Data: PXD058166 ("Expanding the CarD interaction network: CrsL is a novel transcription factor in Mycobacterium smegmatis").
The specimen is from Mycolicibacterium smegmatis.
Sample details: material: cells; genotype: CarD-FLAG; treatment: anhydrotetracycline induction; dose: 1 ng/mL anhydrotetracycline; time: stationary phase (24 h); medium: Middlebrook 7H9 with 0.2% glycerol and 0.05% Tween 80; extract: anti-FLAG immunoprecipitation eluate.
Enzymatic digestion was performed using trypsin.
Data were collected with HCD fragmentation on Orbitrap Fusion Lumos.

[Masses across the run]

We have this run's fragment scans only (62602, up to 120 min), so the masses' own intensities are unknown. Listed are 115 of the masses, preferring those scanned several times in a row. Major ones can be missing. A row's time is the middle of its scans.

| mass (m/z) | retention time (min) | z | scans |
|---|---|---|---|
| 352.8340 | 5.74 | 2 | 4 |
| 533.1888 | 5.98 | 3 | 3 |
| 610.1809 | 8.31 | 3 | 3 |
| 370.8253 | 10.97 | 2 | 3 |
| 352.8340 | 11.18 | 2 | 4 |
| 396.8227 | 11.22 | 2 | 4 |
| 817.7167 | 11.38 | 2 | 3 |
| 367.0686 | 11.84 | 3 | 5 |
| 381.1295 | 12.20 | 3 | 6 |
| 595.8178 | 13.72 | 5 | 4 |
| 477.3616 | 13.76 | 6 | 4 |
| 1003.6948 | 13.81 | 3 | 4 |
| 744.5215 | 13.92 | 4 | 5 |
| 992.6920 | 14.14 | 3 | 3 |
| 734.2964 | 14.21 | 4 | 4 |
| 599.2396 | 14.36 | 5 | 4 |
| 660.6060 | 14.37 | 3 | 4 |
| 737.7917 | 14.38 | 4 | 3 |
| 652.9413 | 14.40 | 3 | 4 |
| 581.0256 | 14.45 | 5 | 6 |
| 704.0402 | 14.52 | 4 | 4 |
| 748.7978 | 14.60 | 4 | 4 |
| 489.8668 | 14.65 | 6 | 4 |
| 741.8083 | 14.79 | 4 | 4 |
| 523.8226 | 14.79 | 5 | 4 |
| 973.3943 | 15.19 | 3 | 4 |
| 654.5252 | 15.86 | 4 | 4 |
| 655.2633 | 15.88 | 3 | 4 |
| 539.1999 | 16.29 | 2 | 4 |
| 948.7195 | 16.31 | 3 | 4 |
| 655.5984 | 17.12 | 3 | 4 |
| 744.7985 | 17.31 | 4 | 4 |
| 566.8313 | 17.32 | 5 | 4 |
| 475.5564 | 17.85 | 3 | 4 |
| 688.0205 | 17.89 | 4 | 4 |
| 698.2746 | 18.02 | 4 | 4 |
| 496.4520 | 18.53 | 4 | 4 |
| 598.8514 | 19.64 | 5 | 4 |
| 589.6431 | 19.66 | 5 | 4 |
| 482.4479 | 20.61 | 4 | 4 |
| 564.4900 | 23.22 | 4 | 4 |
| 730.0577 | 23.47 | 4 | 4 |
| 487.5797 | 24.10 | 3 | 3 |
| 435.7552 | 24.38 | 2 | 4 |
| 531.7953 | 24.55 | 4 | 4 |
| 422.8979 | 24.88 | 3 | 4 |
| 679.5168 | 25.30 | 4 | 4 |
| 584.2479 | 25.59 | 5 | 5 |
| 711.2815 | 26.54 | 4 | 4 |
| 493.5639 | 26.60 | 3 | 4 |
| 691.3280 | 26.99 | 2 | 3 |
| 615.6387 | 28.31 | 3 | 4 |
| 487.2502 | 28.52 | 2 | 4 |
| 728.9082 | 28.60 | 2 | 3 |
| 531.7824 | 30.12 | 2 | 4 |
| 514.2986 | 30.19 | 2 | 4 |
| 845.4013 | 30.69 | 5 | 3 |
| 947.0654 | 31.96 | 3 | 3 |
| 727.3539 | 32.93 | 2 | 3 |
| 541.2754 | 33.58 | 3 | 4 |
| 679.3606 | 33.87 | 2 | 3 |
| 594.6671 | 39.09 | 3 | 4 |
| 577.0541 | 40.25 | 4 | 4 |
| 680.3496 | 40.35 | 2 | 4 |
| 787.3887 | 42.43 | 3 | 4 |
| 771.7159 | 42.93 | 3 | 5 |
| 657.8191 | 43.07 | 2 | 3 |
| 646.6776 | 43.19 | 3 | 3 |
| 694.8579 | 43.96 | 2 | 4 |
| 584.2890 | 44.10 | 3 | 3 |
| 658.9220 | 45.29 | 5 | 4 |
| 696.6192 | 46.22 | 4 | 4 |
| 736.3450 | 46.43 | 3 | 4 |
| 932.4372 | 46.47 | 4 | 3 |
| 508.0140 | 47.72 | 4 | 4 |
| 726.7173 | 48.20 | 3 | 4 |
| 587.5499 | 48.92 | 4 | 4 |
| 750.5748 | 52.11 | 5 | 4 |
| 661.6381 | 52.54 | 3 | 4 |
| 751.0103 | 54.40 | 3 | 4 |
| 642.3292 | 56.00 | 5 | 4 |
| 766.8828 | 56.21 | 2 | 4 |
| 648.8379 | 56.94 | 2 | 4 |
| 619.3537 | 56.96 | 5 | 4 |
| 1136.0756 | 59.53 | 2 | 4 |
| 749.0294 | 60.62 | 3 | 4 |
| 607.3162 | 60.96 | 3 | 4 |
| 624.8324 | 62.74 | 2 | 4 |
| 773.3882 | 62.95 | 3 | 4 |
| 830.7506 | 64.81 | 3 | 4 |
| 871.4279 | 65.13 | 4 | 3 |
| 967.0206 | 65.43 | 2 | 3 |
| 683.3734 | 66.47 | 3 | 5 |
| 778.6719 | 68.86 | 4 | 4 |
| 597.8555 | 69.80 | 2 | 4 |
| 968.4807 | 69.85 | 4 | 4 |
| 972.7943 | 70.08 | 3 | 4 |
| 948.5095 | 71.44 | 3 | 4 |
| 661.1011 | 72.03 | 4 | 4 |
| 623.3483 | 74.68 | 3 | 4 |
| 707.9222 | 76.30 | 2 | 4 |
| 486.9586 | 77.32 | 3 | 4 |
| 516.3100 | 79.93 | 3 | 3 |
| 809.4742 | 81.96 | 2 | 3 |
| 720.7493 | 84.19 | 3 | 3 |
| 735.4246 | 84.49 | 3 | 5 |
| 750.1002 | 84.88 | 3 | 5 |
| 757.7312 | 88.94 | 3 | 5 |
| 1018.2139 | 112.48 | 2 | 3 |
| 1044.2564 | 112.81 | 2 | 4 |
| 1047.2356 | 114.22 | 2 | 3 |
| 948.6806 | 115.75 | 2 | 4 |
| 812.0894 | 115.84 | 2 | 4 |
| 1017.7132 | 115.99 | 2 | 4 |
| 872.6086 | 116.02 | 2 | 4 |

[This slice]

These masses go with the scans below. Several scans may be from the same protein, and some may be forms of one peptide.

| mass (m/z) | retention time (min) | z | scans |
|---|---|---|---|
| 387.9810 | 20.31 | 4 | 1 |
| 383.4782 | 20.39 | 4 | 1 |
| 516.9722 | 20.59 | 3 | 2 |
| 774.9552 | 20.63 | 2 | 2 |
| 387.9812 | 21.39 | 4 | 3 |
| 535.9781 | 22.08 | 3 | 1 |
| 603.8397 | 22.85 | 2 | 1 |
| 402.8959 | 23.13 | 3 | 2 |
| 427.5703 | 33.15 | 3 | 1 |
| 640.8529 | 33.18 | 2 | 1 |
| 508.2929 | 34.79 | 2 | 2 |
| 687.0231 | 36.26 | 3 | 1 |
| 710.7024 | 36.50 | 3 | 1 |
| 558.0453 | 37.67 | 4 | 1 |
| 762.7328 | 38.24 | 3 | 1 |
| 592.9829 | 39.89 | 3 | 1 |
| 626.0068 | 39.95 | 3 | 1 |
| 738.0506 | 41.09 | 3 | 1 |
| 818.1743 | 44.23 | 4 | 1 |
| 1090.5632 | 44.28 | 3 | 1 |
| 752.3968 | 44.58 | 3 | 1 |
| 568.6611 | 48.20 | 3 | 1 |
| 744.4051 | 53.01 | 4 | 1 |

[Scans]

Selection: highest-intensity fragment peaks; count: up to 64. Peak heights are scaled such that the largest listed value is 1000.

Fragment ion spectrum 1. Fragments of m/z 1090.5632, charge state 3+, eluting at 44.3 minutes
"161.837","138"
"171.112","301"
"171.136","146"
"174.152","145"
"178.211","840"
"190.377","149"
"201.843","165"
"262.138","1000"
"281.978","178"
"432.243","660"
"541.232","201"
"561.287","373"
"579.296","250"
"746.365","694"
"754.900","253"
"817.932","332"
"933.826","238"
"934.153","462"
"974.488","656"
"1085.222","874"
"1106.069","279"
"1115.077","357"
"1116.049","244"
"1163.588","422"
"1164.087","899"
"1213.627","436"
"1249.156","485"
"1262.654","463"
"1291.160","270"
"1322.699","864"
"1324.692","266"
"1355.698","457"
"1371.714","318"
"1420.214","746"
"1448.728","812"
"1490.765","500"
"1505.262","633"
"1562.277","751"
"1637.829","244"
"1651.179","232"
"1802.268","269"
Annotation: 262.138: y2+; 432.243: y4+; 561.287: y5+; 746.365: y7+; 1371.714: y13+; 974.488: y18++; 1116.049: y21++; 171.112: b2+; 1322.699: b13+; 1106.069: b21++; 1163.588: b22++; 1262.654: b24++; 1291.160: b25++; 1562.277: b30++; 1448.728: y27-H2O++; 1490.765: b15-NH3+; 1164.087: b22++ isotope
Peptide candidates:
  VAQGDLTVRVPADNAEYVGVRDVVGQEGLDK (90%)
From: RNA polymerase-binding transcription factor CarD (carD, A0R561)

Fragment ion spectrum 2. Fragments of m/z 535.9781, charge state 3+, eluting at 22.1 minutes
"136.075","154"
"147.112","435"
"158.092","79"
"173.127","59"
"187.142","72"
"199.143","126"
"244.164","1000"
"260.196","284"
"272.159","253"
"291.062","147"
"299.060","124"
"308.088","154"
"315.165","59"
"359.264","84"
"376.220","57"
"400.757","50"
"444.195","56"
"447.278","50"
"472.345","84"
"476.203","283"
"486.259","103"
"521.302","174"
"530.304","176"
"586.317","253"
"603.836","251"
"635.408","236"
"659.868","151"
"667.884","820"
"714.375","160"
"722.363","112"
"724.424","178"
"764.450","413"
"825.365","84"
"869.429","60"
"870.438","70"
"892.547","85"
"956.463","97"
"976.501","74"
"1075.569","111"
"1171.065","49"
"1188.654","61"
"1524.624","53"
Annotation: 147.112: y1+; 260.196: y2+; 359.264: y3+; 472.345: y4+; 635.408: y5+; 764.450: y6+; 892.547: y7+; 603.836: y10++; 667.884: y11++; 724.424: y12++; 272.159: b2+; 586.317: b5+; 714.375: b6+; 486.259: b8++; 1188.654: y10-H2O+; 244.164: a2+; 530.304: precursor-NH3+++; 315.165: int(KGE); 376.220: int(YLV); 136.075: imm Y
Peptide candidates:
  [+57.0215]-TIKGEQKEYLVLK (85%)
From: RNA polymerase-binding transcription factor CarD (carD, A0R561)

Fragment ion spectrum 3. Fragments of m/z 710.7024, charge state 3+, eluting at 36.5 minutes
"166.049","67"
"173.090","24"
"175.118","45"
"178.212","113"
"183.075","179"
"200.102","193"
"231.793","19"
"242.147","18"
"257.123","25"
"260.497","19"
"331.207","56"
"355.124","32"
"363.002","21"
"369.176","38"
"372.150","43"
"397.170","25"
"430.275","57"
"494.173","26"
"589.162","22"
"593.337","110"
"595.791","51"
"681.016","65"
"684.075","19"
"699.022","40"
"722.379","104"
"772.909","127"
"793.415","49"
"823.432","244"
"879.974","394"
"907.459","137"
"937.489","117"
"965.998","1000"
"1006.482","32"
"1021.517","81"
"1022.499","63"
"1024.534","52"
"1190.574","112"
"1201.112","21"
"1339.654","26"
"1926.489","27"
Annotation: 175.118: y1+; 331.207: y3+; 430.275: y4+; 593.337: y5+; 722.379: y6+; 793.415: y7+; 907.459: y8+; 1190.574: y11+; 595.791: y11++; 772.909: y14++; 823.432: y15++; 879.974: y16++; 937.489: y17++; 965.998: y18++; 200.102: b2+; 257.123: b3+; 372.150: b4+; 1021.517: y19-NH3++; 183.075: b2-NH3+; 355.124: b4-NH3+
Peptide candidates:
  AQGDLTVRVPADNAEYVGVR (99%)
From: RNA polymerase-binding transcription factor CarD (carD, A0R561)

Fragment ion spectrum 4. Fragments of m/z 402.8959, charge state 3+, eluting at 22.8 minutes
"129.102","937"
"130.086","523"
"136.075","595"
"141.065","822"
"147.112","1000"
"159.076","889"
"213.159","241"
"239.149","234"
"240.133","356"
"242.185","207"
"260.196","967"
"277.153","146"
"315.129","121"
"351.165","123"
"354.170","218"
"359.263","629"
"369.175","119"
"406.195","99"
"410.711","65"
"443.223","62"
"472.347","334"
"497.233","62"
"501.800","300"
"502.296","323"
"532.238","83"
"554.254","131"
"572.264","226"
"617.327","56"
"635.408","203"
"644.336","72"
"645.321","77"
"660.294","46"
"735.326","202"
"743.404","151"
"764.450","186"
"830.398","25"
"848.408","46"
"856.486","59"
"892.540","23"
Against scan 2, this peptide measures about 399.25 Da lighter. Recurring here: scan 2's y1+, y2+, y3+, y4+, y5+, y6+ and y7+. Shifted by that mass: that scan's b6+ to 315.129 (b3+ here).
Annotation: 147.112: y1+; 260.196: y2+; 359.263: y3+; 472.347: y4+; 635.408: y5+; 764.450: y6+; 892.540: y7+; 315.129: b3+; 443.223: b4+; 572.264: b5+; 735.326: b6+; 848.408: b7+; 129.102: y1-H2O+; 130.086: y1-NH3+; 242.185: y2-H2O+; 501.800: y8-H2O++; 502.296: y8-NH3++; 554.254: b5-H2O+; 830.398: b7-H2O+; 159.076: a2+; 213.159: int(LV); 277.153: int(YL); 406.195: int(EYL); 136.075: imm Y
Peptide candidates:
  GEQKEYLVLK (99%)
From: RNA polymerase-binding transcription factor CarD (carD, A0R561)

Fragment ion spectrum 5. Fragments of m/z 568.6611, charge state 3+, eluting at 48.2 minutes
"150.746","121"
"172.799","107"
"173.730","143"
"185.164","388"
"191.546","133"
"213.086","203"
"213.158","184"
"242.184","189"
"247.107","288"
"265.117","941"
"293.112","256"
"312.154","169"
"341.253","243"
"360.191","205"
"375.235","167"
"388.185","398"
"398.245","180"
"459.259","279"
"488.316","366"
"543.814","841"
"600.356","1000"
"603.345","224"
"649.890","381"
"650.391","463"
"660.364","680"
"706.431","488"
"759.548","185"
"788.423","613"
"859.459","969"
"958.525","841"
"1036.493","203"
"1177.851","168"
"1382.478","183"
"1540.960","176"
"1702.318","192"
Annotation: 375.235: y3+; 488.316: y4+; 603.345: y5+; 660.364: y6+; 788.423: y7+; 859.459: y8+; 958.525: y9+; 543.814: y10++; 600.356: y11++; 649.890: y12++; 706.431: y13++; 293.112: b2+; 388.185: b3-H2O+; 265.117: a2+; 185.164: int(LV-CO); 213.158: int(LV); 242.184: int(LK); 341.253: int(VLK); 650.391: y12++ isotope
Peptide candidates:
  EYLVLKVAQGDLTVR (99%)
From: RNA polymerase-binding transcription factor CarD (carD, A0R561)

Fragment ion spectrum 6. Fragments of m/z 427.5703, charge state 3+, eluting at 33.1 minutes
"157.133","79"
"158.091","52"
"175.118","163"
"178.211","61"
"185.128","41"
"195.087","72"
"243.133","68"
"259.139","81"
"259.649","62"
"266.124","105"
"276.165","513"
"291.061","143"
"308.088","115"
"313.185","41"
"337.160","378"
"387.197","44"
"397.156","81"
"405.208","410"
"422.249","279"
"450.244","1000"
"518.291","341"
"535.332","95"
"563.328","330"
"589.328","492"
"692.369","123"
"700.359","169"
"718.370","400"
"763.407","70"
Annotation: 175.118: y1+; 276.165: y2+; 405.208: y3+; 518.291: y4+; 259.649: y4++; 589.328: y5+; 718.370: y6+; 195.087: b2+; 266.124: b3+; 337.160: b4+; 450.244: b5+; 563.328: b6+; 692.369: b7+; 763.407: b8+; 158.091: y1-NH3+; 259.139: y2-NH3+; 387.197: y3-H2O+; 700.359: y6-H2O+; 422.249: a5+; 535.332: a6+; 157.133: int(AL-CO); 185.128: int(AL); 243.133: int(IE); 313.185: int(GAAL)
Peptide candidates:
  HGAALIEAIETR (99%)
From: RNA polymerase-binding transcription factor CarD (carD, A0R561)

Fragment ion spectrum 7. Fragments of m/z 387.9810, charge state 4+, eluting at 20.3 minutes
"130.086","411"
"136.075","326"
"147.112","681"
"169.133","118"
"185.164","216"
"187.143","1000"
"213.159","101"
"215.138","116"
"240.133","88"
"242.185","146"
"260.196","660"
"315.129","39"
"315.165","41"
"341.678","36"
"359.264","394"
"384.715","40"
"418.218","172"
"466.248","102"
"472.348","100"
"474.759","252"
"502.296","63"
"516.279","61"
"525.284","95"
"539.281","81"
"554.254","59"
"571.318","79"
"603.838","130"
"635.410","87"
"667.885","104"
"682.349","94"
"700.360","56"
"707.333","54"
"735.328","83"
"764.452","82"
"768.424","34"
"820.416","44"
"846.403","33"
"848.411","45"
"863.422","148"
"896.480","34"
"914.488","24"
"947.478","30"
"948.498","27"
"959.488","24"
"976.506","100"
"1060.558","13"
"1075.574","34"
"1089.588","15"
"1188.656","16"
Compared with scan 2, this peptide measures about 57.02 Da lighter. The peaks in common include that scan's y1+, y2+, y3+, y4+, y5+, y6+, y10++ and y11++. Shifted by that mass: that scan's b2+ to 215.138.
Annotation: 147.112: y1+; 260.196: y2+; 359.264: y3+; 472.348: y4+; 635.410: y5+; 764.452: y6+; 603.838: y10++; 667.885: y11++; 215.138: b2+; 914.488: b8+; 539.281: b9++; 130.086: y1-NH3+; 242.185: y2-H2O+; 502.296: y8-NH3++; 1188.656: y10-H2O+; 768.424: b7-NH3+; 384.715: b7-NH3++; 896.480: b8-H2O+; 187.143: a2+; 185.164: int(LV-CO); 213.159: int(LV); 315.129: int(GEQ); 315.165: int(KGE); 136.075: imm Y
Peptide candidates:
  TIKGEQKEYLVLK (99%)
From: RNA polymerase-binding transcription factor CarD (carD, A0R561)

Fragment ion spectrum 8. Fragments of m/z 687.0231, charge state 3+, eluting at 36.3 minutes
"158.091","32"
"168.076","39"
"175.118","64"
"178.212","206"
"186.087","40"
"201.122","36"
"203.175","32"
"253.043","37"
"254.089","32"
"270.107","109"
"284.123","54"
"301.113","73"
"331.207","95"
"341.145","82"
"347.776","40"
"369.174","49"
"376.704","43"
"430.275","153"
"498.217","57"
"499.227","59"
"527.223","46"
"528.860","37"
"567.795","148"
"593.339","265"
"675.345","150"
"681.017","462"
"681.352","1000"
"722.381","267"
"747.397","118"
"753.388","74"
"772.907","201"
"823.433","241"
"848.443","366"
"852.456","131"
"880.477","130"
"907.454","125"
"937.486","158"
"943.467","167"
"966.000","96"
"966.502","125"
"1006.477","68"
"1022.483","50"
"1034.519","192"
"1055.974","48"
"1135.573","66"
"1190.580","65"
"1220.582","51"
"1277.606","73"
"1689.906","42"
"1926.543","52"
Relative to scan 3, this peptide measures about 71.04 Da lighter. The peaks in common include scan 3's y5+, y6+, y8+, y11+, y14++, y15++, y17++ and y18++. Moved by the same mass: scan 3's b3+ to 186.087 (b2+ here), b4+ to 301.113 (b3+ here).
Annotation: 175.118: y1+; 331.207: y3+; 430.275: y4+; 593.339: y5+; 722.381: y6+; 907.454: y8+; 1022.483: y9+; 1190.580: y11+; 772.907: y14++; 823.433: y15++; 937.486: y17++; 966.000: y18++; 186.087: b2+; 301.113: b3+; 168.076: b2-H2O+; 498.217: b5-NH3+; 753.388: b7-NH3+; 376.704: b7-H2O++; 852.456: b8-NH3+; 1135.573: b11-NH3+; 567.795: b11-H2O++; 158.091: a2+; 681.017: precursor-H2O+++; 681.352: precursor-NH3+++; 201.122: int(TV); 284.123: int(PAD); 966.502: y18++ isotope
Peptide candidates:
  QGDLTVRVPADNAEYVGVR (99%)
From: RNA polymerase-binding transcription factor CarD (carD, A0R561)

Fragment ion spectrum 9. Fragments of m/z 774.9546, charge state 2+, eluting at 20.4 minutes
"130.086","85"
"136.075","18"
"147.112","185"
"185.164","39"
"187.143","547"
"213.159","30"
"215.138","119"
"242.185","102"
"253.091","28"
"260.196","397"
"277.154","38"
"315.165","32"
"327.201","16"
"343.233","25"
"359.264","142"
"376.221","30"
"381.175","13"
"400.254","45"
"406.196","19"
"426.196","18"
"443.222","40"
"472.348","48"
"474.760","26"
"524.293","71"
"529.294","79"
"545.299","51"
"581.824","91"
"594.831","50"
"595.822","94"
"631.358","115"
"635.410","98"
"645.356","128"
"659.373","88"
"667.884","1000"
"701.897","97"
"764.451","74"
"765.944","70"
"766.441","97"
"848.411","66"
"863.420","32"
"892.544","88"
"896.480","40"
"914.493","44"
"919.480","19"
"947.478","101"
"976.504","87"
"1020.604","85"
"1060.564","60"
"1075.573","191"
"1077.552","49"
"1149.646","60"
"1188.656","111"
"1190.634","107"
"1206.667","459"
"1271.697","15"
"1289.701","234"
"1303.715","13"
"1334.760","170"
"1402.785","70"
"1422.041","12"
Same neutral mass as scan 7, at another charge and at about the same time. Recurring here: that scan's b8+, y1+, y2+, y3+, y4+, y5+, y6+ and y11++.
Annotation: 147.112: y1+; 260.196: y2+; 359.264: y3+; 472.348: y4+; 635.410: y5+; 764.451: y6+; 892.544: y7+; 1020.604: y8+; 1149.646: y9+; 1206.667: y10+; 1334.760: y11+; 667.884: y11++; 215.138: b2+; 343.233: b3+; 400.254: b4+; 529.294: b5+; 914.493: b8+; 1077.552: b9+; 1190.634: b10+; 595.822: b10++; 1289.701: b11+; 645.356: b11++; 1402.785: b12+; 701.897: b12++; 130.086: y1-NH3+; 242.185: y2-H2O+; 1188.656: y10-H2O+; 594.831: y10-H2O++; 659.373: y11-NH3++; 896.480: b8-H2O+; 1271.697: b11-H2O+; 187.143: a2+; 765.944: precursor-H2O++; 766.441: precursor-NH3++; 185.164: int(LV-CO); 213.159: int(LV); 277.154: int(YL); 315.165: int(KGE); 376.221: int(YLV); 406.196: int(EYL); 443.222: int(KGEQ); 136.075: imm Y
Peptide candidates:
  TIKGEQKEYLVLK (99%)
From: RNA polymerase-binding transcription factor CarD (carD, A0R561)

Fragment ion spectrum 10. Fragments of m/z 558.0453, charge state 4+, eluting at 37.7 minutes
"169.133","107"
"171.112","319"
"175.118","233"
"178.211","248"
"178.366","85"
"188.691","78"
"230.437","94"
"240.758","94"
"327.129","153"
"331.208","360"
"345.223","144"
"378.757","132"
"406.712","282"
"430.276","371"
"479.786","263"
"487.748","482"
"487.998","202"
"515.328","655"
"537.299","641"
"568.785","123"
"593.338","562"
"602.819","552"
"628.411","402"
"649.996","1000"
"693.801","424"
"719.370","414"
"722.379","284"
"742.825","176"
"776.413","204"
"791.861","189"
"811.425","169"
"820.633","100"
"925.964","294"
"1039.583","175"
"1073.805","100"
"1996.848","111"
Compared with scan 3, the neutral mass is about 99.07 Da heavier. Recurring here: that scan's y1+, y3+, y4+, y5+ and y6+.
Annotation: 175.118: y1+; 331.208: y3+; 430.276: y4+; 593.338: y5+; 722.379: y6+; 171.112: b2+; 1039.583: b10+
Peptide candidates:
  VAQGDLTVRVPADNAEYVGVR (90%)
From: RNA polymerase-binding transcription factor CarD (carD, A0R561)

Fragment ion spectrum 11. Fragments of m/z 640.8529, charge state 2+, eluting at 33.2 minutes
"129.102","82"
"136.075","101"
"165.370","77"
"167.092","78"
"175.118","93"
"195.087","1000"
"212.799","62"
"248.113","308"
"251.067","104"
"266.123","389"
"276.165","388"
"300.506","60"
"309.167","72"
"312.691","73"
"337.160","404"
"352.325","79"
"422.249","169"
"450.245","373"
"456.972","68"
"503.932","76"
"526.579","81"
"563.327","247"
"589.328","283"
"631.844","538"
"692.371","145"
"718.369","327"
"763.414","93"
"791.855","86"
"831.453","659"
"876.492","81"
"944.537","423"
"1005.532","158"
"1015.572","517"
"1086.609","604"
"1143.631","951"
The same neutral mass as scan 6, in a different charge state and at about the same time. The peaks in common include that scan's b4+, b5+, b6+, b7+, y1+, y2+, y5+ and y6+.
Annotation: 175.118: y1+; 276.165: y2+; 589.328: y5+; 718.369: y6+; 831.453: y7+; 944.537: y8+; 1015.572: y9+; 1086.609: y10+; 1143.631: y11+; 195.087: b2+; 266.123: b3+; 337.160: b4+; 450.245: b5+; 563.327: b6+; 692.371: b7+; 876.492: b9+; 1005.532: b10+; 248.113: b3-H2O+; 167.092: a2+; 309.167: a4+; 422.249: a5+; 631.844: precursor-H2O++
Peptide candidates:
  HGAALIEAIETR (99%)
From: RNA polymerase-binding transcription factor CarD (carD, A0R561)

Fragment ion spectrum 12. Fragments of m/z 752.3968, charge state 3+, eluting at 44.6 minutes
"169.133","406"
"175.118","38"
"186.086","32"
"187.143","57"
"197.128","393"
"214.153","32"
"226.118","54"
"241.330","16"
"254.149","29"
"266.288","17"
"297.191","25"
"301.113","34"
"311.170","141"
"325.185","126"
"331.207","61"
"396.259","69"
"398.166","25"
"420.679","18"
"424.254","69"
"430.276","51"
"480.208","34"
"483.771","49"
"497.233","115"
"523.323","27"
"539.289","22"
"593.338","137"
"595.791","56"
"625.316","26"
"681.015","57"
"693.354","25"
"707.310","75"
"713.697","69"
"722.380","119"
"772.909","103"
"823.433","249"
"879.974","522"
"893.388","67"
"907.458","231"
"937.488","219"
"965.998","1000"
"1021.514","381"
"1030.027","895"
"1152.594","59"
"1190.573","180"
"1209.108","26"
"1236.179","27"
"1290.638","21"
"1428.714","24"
Relative to scan 10, the neutral mass is about 26.02 Da heavier. Recurring here: scan 10's y1+, y3+, y4+, y5+ and y6+. Moved by the same mass: scan 10's b2+ to 197.128.
Annotation: 175.118: y1+; 331.207: y3+; 430.276: y4+; 593.338: y5+; 722.380: y6+; 907.458: y8+; 1190.573: y11+; 595.791: y11++; 772.909: y14++; 823.433: y15++; 879.974: y16++; 937.488: y17++; 965.998: y18++; 1030.027: y19++; 197.128: b2+; 325.185: b3+; 497.233: b5+; 483.771: b9++; 1428.714: y13-NH3+; 1021.514: y19-NH3++; 480.208: b5-NH3+; 693.354: b7-H2O+; 169.133: a2+; 297.191: a3+; 186.086: int(QG); 301.113: int(QGD); 398.166: int(PADN)
Peptide candidates:
  [+26.0157]-VAQGDLTVRVPADNAEYVGVR (80%)
From: RNA polymerase-binding transcription factor CarD (carD, A0R561), if the peptide is right

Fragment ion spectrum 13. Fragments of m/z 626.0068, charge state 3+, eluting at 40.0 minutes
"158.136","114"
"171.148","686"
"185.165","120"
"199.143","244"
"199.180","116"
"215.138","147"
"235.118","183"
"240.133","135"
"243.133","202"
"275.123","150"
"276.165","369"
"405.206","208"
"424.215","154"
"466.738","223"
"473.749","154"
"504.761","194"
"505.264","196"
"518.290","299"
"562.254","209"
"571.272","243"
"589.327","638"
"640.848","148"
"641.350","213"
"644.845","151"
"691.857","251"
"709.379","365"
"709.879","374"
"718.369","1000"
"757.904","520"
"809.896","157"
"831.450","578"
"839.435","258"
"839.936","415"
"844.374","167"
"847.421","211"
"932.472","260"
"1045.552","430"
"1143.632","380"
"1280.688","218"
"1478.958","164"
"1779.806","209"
Relative to scan 11, the neutral mass is about 595.31 Da heavier. Recurring here: scan 11's y2+, y5+, y6+, y7+ and y11+. Shifted by that mass: that scan's b4+ to 932.472 (b9+ here), b5+ to 1045.552 (b10+ here).
Annotation: 276.165: y2+; 405.206: y3+; 518.290: y4+; 589.327: y5+; 718.369: y6+; 831.450: y7+; 1143.632: y11+; 1280.688: y12+; 640.848: y12++; 709.379: y13++; 757.904: y14++; 839.435: y15++; 199.143: b2+; 932.472: b9+; 466.738: b9++; 1045.552: b10+; 171.148: a2+; 215.138: int(IE-CO); 235.118: int(PH); 243.133: int(IE); 275.123: int(HH); 571.272: int(PHHGAA); 641.350: y12++ isotope; 709.879: y13++ isotope; 839.936: y15++ isotope
Peptide candidates:
  VVYPHHGAALIEAIETR (99%)
From: RNA polymerase-binding transcription factor CarD (carD, A0R561)

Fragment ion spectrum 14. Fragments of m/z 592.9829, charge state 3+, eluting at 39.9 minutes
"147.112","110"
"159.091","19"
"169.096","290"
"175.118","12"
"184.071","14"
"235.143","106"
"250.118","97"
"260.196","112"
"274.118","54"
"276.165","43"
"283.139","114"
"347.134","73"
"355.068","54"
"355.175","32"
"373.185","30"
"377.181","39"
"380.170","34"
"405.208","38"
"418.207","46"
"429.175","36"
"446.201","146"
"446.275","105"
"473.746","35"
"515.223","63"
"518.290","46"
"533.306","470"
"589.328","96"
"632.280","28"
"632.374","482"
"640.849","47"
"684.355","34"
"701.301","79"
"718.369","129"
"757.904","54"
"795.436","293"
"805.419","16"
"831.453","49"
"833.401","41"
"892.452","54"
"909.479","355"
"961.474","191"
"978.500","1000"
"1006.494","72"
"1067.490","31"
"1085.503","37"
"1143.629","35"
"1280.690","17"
Against scan 13, the neutral mass is about 99.07 Da lighter. The peaks in common include scan 13's y4+, y5+, y6+, y7+, y11+, y12+, y12++ and y14++. Shifted by that mass: scan 13's b9+ to 833.401 (b8+ here).
Annotation: 175.118: y1+; 276.165: y2+; 405.208: y3+; 518.290: y4+; 589.328: y5+; 718.369: y6+; 831.453: y7+; 1143.629: y11+; 1280.690: y12+; 640.849: y12++; 757.904: y14++; 833.401: b8+; 473.746: b9++; 235.143: a2+
Peptide candidates:
  VYPHHGAALIEAIETR (90%)
From: RNA polymerase-binding transcription factor CarD (carD, A0R561)

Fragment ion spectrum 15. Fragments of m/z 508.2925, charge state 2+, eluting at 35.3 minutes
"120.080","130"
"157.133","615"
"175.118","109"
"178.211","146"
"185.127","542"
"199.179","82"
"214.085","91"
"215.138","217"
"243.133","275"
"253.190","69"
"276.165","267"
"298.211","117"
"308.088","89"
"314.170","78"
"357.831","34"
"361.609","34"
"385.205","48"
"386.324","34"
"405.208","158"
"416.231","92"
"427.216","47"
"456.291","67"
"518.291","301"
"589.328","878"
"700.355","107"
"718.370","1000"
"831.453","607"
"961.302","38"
Against scan 6, the neutral mass is about 265.12 Da lighter. Shared peaks include scan 6's y1+, y2+, y3+, y4+, y5+ and y6+. Moved by the same mass: that scan's b5+ to 185.127 (b2+ here), b6+ to 298.211 (b3+ here).
Annotation: 175.118: y1+; 276.165: y2+; 405.208: y3+; 518.291: y4+; 589.328: y5+; 718.370: y6+; 831.453: y7+; 416.231: y7++; 185.127: b2+; 298.211: b3+; 700.355: y6-H2O+; 157.133: a2+; 215.138: int(IE-CO); 243.133: int(IE); 314.170: int(IEA)
Peptide candidates:
  ALIEAIETR (99%)
From: RNA polymerase-binding transcription factor CarD (carD, A0R561)

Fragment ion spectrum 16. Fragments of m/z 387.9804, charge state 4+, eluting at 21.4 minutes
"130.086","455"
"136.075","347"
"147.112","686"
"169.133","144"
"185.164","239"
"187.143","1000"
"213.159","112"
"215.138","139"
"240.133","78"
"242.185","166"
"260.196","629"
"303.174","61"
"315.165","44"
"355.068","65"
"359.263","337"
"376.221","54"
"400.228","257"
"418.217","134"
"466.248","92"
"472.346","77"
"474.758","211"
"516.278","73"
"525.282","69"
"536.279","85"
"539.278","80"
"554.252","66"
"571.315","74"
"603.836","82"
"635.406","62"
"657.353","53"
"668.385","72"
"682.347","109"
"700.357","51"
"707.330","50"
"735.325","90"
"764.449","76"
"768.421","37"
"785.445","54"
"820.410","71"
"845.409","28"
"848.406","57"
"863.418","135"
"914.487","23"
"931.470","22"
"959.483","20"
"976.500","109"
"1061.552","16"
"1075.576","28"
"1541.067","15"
The same neutral mass as scan 9, at another charge. Recurring here: scan 9's b2+, b8+, y1+, y2+, y3+, y4+, y5+ and y6+.
Annotation: 147.112: y1+; 260.196: y2+; 359.263: y3+; 472.346: y4+; 635.406: y5+; 764.449: y6+; 603.836: y10++; 215.138: b2+; 657.353: b6+; 785.445: b7+; 914.487: b8+; 539.278: b9++; 130.086: y1-NH3+; 242.185: y2-H2O+; 768.421: b7-NH3+; 187.143: a2+; 185.164: int(LV-CO); 213.159: int(LV); 315.165: int(KGE); 376.221: int(YLV); 136.075: imm Y
Peptide candidates:
  TIKGEQKEYLVLK (99%)
From: RNA polymerase-binding transcription factor CarD (carD, A0R561)

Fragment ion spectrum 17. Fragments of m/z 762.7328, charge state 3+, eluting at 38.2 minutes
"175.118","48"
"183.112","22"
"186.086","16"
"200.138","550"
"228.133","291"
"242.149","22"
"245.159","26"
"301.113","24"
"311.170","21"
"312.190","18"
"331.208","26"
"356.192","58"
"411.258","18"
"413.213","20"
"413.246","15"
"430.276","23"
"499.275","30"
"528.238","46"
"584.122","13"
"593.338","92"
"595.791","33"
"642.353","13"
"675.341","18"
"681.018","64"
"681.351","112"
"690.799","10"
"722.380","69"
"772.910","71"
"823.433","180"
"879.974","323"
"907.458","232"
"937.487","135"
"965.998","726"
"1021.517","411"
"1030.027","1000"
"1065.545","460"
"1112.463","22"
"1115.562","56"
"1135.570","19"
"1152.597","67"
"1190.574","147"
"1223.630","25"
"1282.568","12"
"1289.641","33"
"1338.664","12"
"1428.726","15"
Relative to scan 10, the neutral mass is about 57.02 Da heavier. The peaks in common include scan 10's y1+, y3+, y4+, y5+ and y6+. Moved by the same mass: scan 10's b2+ to 228.133.
Annotation: 175.118: y1+; 331.208: y3+; 430.276: y4+; 593.338: y5+; 722.380: y6+; 907.458: y8+; 1190.574: y11+; 595.791: y11++; 1289.641: y12+; 772.910: y14++; 823.433: y15++; 879.974: y16++; 937.487: y17++; 965.998: y18++; 1030.027: y19++; 1065.545: y20++; 228.133: b2+; 356.192: b3+; 413.213: b4+; 528.238: b5+; 499.275: b9++; 413.246: y4-NH3+; 1428.726: y13-NH3+; 1021.517: y19-NH3++; 200.138: a2+; 186.086: int(QG); 301.113: int(QGD)
Peptide candidates:
  [+57.0215]-VAQGDLTVRVPADNAEYVGVR (85%)
From: RNA polymerase-binding transcription factor CarD (carD, A0R561)

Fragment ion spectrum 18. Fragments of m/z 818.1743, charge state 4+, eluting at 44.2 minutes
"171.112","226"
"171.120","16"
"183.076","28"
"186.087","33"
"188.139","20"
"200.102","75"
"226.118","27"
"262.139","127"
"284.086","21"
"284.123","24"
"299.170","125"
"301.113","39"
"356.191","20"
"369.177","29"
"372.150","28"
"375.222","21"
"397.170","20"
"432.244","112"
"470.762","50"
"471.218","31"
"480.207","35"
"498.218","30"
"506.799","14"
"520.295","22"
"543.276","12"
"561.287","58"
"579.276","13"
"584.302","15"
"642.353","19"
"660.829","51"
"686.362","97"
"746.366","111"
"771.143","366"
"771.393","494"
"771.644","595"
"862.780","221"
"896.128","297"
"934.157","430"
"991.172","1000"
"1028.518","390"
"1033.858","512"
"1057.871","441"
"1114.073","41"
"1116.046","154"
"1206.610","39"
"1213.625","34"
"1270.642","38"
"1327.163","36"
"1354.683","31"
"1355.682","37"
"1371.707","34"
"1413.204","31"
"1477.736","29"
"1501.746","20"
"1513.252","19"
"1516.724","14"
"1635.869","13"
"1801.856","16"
The same neutral mass as scan 1, at another charge and at about the same time. Recurring here: that scan's b2+, y2+, y4+, y5+, y7+, y13+ and y21++.
Annotation: 262.139: y2+; 375.222: y3+; 432.244: y4+; 561.287: y5+; 746.366: y7+; 1371.707: y13+; 686.362: y13++; 1116.046: y21++; 896.128: y25+++; 991.172: y28+++; 1033.858: y29+++; 171.112: b2+; 299.170: b3+; 356.191: b4+; 471.218: b5+; 584.302: b6+; 470.762: b9++; 520.295: b10++; 543.276: y5-H2O+; 1354.683: y13-NH3+; 1477.736: y28-NH3++; 186.087: int(QG); 200.102: int(AQ); 284.123: int(PAD); 301.113: int(QGD); 372.150: int(AQGD); 1355.682: y13-NH3+ isotope
Peptide candidates:
  VAQGDLTVRVPADNAEYVGVRDVVGQEGLDK (90%)
From: RNA polymerase-binding transcription factor CarD (carD, A0R561)

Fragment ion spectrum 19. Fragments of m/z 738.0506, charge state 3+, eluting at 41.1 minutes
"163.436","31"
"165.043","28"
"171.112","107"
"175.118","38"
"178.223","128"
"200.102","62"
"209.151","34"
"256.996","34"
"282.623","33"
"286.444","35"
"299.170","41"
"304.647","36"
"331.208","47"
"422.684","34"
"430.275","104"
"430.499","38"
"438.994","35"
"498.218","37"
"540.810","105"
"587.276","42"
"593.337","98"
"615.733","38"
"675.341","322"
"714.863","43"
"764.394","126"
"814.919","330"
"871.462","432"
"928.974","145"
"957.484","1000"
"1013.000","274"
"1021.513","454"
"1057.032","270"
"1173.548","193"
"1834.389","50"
Relative to scan 10, this peptide measures about 17.02 Da lighter. Shared peaks include that scan's b2+, y1+, y3+, y4+ and y5+.
Annotation: 175.118: y1+; 331.208: y3+; 430.275: y4+; 593.337: y5+; 1173.548: y11+; 587.276: y11++; 714.863: y13++; 764.394: y14++; 814.919: y15++; 871.462: y16++; 928.974: y17++; 957.484: y18++; 1021.513: y19++; 1057.032: y20++; 171.112: b2+; 299.170: b3+; 1013.000: y19-NH3++; 200.102: int(AQ)
Peptide candidates:
  VAQGDLTVRVPADN[-17.0265]AEYVGVR (70%)
From: RNA polymerase-binding transcription factor CarD (carD, A0R561), if the peptide is right

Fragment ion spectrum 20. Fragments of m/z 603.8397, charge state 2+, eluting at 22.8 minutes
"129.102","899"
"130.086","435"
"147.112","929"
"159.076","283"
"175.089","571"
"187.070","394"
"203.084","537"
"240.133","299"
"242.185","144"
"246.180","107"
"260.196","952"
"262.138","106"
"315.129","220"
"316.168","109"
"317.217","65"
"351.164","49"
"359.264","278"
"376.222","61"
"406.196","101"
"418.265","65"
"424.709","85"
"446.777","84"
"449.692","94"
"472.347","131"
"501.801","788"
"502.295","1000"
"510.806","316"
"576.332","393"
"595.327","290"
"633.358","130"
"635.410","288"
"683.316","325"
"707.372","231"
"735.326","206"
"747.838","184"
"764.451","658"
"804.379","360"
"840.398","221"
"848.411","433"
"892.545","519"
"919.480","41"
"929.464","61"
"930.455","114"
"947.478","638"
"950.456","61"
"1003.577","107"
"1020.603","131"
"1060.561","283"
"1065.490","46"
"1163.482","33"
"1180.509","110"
Same neutral mass as scan 4, in a different charge state and at about the same time. The peaks in common include scan 4's b7+, y1+, y2+, y3+, y4+, y5+, y6+ and y7+.
Annotation: 147.112: y1+; 260.196: y2+; 359.264: y3+; 472.347: y4+; 635.410: y5+; 764.451: y6+; 892.545: y7+; 446.777: y7++; 1020.603: y8+; 510.806: y8++; 187.070: b2+; 315.129: b3+; 735.326: b6+; 848.411: b7+; 424.709: b7++; 947.478: b8+; 1060.561: b9+; 129.102: y1-H2O+; 130.086: y1-NH3+; 242.185: y2-H2O+; 1003.577: y8-NH3+; 501.801: y8-H2O++; 502.295: y8-NH3++; 929.464: b8-H2O+; 930.455: b8-NH3+; 159.076: a2+; 919.480: a8+; 595.327: precursor-NH3++; 376.222: int(YLV); 406.196: int(EYL)
Peptide candidates:
  GEQKEYLVLK (99%)
From: RNA polymerase-binding transcription factor CarD (carD, A0R561)
Looks chimeric with: MALEGKDDNEMGTTAVK (3+, m/z 603.95): 203.084: b2+; 246.180: y2+; 316.168: b3+; 317.217: y3+; 418.265: y4+; 576.332: y6+; 707.372: y7+; 950.456: y9+; 1065.490: y10+; 1180.509: y11+

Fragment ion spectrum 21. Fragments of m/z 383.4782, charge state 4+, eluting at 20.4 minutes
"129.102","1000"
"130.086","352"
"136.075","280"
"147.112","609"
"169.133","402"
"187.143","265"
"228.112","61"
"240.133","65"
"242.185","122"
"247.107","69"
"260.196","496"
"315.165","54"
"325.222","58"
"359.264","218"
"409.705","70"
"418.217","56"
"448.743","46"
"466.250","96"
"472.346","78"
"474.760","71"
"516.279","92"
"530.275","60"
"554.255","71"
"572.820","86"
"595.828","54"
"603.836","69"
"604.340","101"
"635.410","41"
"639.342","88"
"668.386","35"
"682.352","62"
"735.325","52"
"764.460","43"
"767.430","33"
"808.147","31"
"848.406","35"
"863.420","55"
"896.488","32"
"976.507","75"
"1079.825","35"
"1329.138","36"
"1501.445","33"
Against scan 16, this peptide measures about 18.01 Da lighter. The peaks in common include that scan's y1+, y2+, y3+, y4+, y5+ and y10++. Moved by the same mass, divided by the ion's charge: that scan's b6+ to 639.342, b7+ to 767.430, b8+ to 896.488, b9++ to 530.275.
Annotation: 147.112: y1+; 260.196: y2+; 359.264: y3+; 472.346: y4+; 635.410: y5+; 603.836: y10++; 325.222: b3+; 639.342: b6+; 767.430: b7+; 896.488: b8+; 448.743: b8++; 530.275: b9++; 129.102: y1-H2O+; 130.086: y1-NH3+; 242.185: y2-H2O+; 169.133: a2+; 315.165: int(KGE); 136.075: imm Y; 604.340: y10++ isotope
Peptide candidates:
  T[-18.0106]IKGEQKEYLVLK (85%)
From: RNA polymerase-binding transcription factor CarD (carD, A0R561)

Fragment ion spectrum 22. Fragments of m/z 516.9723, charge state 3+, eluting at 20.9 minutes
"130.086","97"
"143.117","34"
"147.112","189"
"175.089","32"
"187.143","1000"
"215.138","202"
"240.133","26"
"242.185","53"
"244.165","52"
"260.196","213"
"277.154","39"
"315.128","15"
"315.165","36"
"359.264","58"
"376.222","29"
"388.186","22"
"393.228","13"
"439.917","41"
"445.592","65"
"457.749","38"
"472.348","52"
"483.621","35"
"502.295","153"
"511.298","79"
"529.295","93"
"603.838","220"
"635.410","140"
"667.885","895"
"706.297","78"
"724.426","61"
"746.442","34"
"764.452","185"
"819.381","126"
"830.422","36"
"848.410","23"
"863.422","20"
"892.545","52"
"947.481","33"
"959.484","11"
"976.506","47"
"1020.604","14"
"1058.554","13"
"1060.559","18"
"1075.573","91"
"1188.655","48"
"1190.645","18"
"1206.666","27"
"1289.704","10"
Same neutral mass as scan 7, at another charge. The peaks in common include that scan's y1+, y2+, y3+, y4+, y5+, y6+, y10++ and y11++.
Annotation: 147.112: y1+; 260.196: y2+; 359.264: y3+; 472.348: y4+; 635.410: y5+; 764.452: y6+; 892.545: y7+; 1020.604: y8+; 1206.666: y10+; 603.838: y10++; 667.885: y11++; 445.592: y11+++; 724.426: y12++; 215.138: b2+; 529.295: b5+; 393.228: b7++; 457.749: b8++; 1190.645: b10+; 1289.704: b11+; 130.086: y1-NH3+; 242.185: y2-H2O+; 746.442: y6-H2O+; 502.295: y8-NH3++; 1188.655: y10-H2O+; 187.143: a2+; 511.298: precursor-NH3+++; 277.154: int(YL); 315.128: int(GEQ); 315.165: int(KGE); 376.222: int(YLV)
Peptide candidates:
  TIKGEQKEYLVLK (99%)
From: RNA polymerase-binding transcription factor CarD (carD, A0R561)

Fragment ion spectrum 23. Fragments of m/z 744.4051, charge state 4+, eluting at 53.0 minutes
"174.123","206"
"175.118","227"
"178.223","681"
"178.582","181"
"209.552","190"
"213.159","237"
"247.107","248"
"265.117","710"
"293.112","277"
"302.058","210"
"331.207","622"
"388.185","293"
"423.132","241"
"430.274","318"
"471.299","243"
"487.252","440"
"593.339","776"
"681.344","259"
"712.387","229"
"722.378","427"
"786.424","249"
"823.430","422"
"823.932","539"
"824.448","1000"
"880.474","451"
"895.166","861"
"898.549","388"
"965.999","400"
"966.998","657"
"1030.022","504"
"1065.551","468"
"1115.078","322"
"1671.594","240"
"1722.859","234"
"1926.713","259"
Against scan 17, the neutral mass is about 688.41 Da heavier. The peaks in common include scan 17's y3+, y4+, y5+, y6+, y15++, y18++, y19++ and y20++.
Annotation: 175.118: y1+; 331.207: y3+; 430.274: y4+; 593.339: y5+; 722.378: y6+; 823.430: y15++; 965.999: y18++; 1030.022: y19++; 1065.551: y20++; 1115.078: y21++; 786.424: y22+++; 293.112: b2+; 388.185: b3-H2O+; 487.252: b4-H2O+; 898.549: b8-H2O+; 265.117: a2+; 213.159: int(LV); 823.932: y15++ isotope
Peptide candidates:
  EYLVLKVAQGDLTVRVPADNAEYVGVR (90%)
From: RNA polymerase-binding transcription factor CarD (carD, A0R561)

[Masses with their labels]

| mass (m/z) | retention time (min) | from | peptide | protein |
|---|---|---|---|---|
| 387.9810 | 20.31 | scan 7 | TIKGEQKEYLVLK | carD |
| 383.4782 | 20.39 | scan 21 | T[-18.0106]IKGEQKEYLVLK | carD |
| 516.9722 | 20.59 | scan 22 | TIKGEQKEYLVLK | carD |
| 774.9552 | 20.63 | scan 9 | TIKGEQKEYLVLK | carD |
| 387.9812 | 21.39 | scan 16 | TIKGEQKEYLVLK | carD |
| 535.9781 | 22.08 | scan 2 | [+57.0215]-TIKGEQKEYLVLK | carD |
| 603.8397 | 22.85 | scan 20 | GEQKEYLVLK | carD |
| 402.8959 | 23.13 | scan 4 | GEQKEYLVLK | carD |
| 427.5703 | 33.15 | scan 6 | HGAALIEAIETR | carD |
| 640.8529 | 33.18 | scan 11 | HGAALIEAIETR | carD |
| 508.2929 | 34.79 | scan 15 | ALIEAIETR | carD |
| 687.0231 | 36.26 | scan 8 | QGDLTVRVPADNAEYVGVR | carD |
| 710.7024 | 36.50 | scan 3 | AQGDLTVRVPADNAEYVGVR | carD |
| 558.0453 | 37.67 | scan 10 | VAQGDLTVRVPADNAEYVGVR | carD |
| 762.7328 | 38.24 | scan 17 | [+57.0215]-VAQGDLTVRVPADNAEYVGVR | carD |
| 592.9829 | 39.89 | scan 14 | VYPHHGAALIEAIETR | carD |
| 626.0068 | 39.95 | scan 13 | VVYPHHGAALIEAIETR | carD |
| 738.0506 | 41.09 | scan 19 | VAQGDLTVRVPADN[-17.0265]AEYVGVR (uncertain) | carD, if the peptide is right |
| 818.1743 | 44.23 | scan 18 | VAQGDLTVRVPADNAEYVGVRDVVGQEGLDK | carD |
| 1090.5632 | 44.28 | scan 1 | VAQGDLTVRVPADNAEYVGVRDVVGQEGLDK | carD |
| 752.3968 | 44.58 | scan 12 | [+26.0157]-VAQGDLTVRVPADNAEYVGVR (uncertain) | carD, if the peptide is right |
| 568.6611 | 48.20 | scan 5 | EYLVLKVAQGDLTVR | carD |
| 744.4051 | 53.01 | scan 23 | EYLVLKVAQGDLTVRVPADNAEYVGVR | carD |

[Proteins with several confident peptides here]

- Scans 1, 2, 3, 4, 5, 6, 7, 8, 9, 10, 11, 13, 14, 15, 16, 17, 18, 20, 21, 22 and 23: 12 peptides of RNA polymerase-binding transcription factor CarD (carD, A0R561). These scans cover residues 9-69 of its 162 residues. Scans 12 and 19 may belong here too.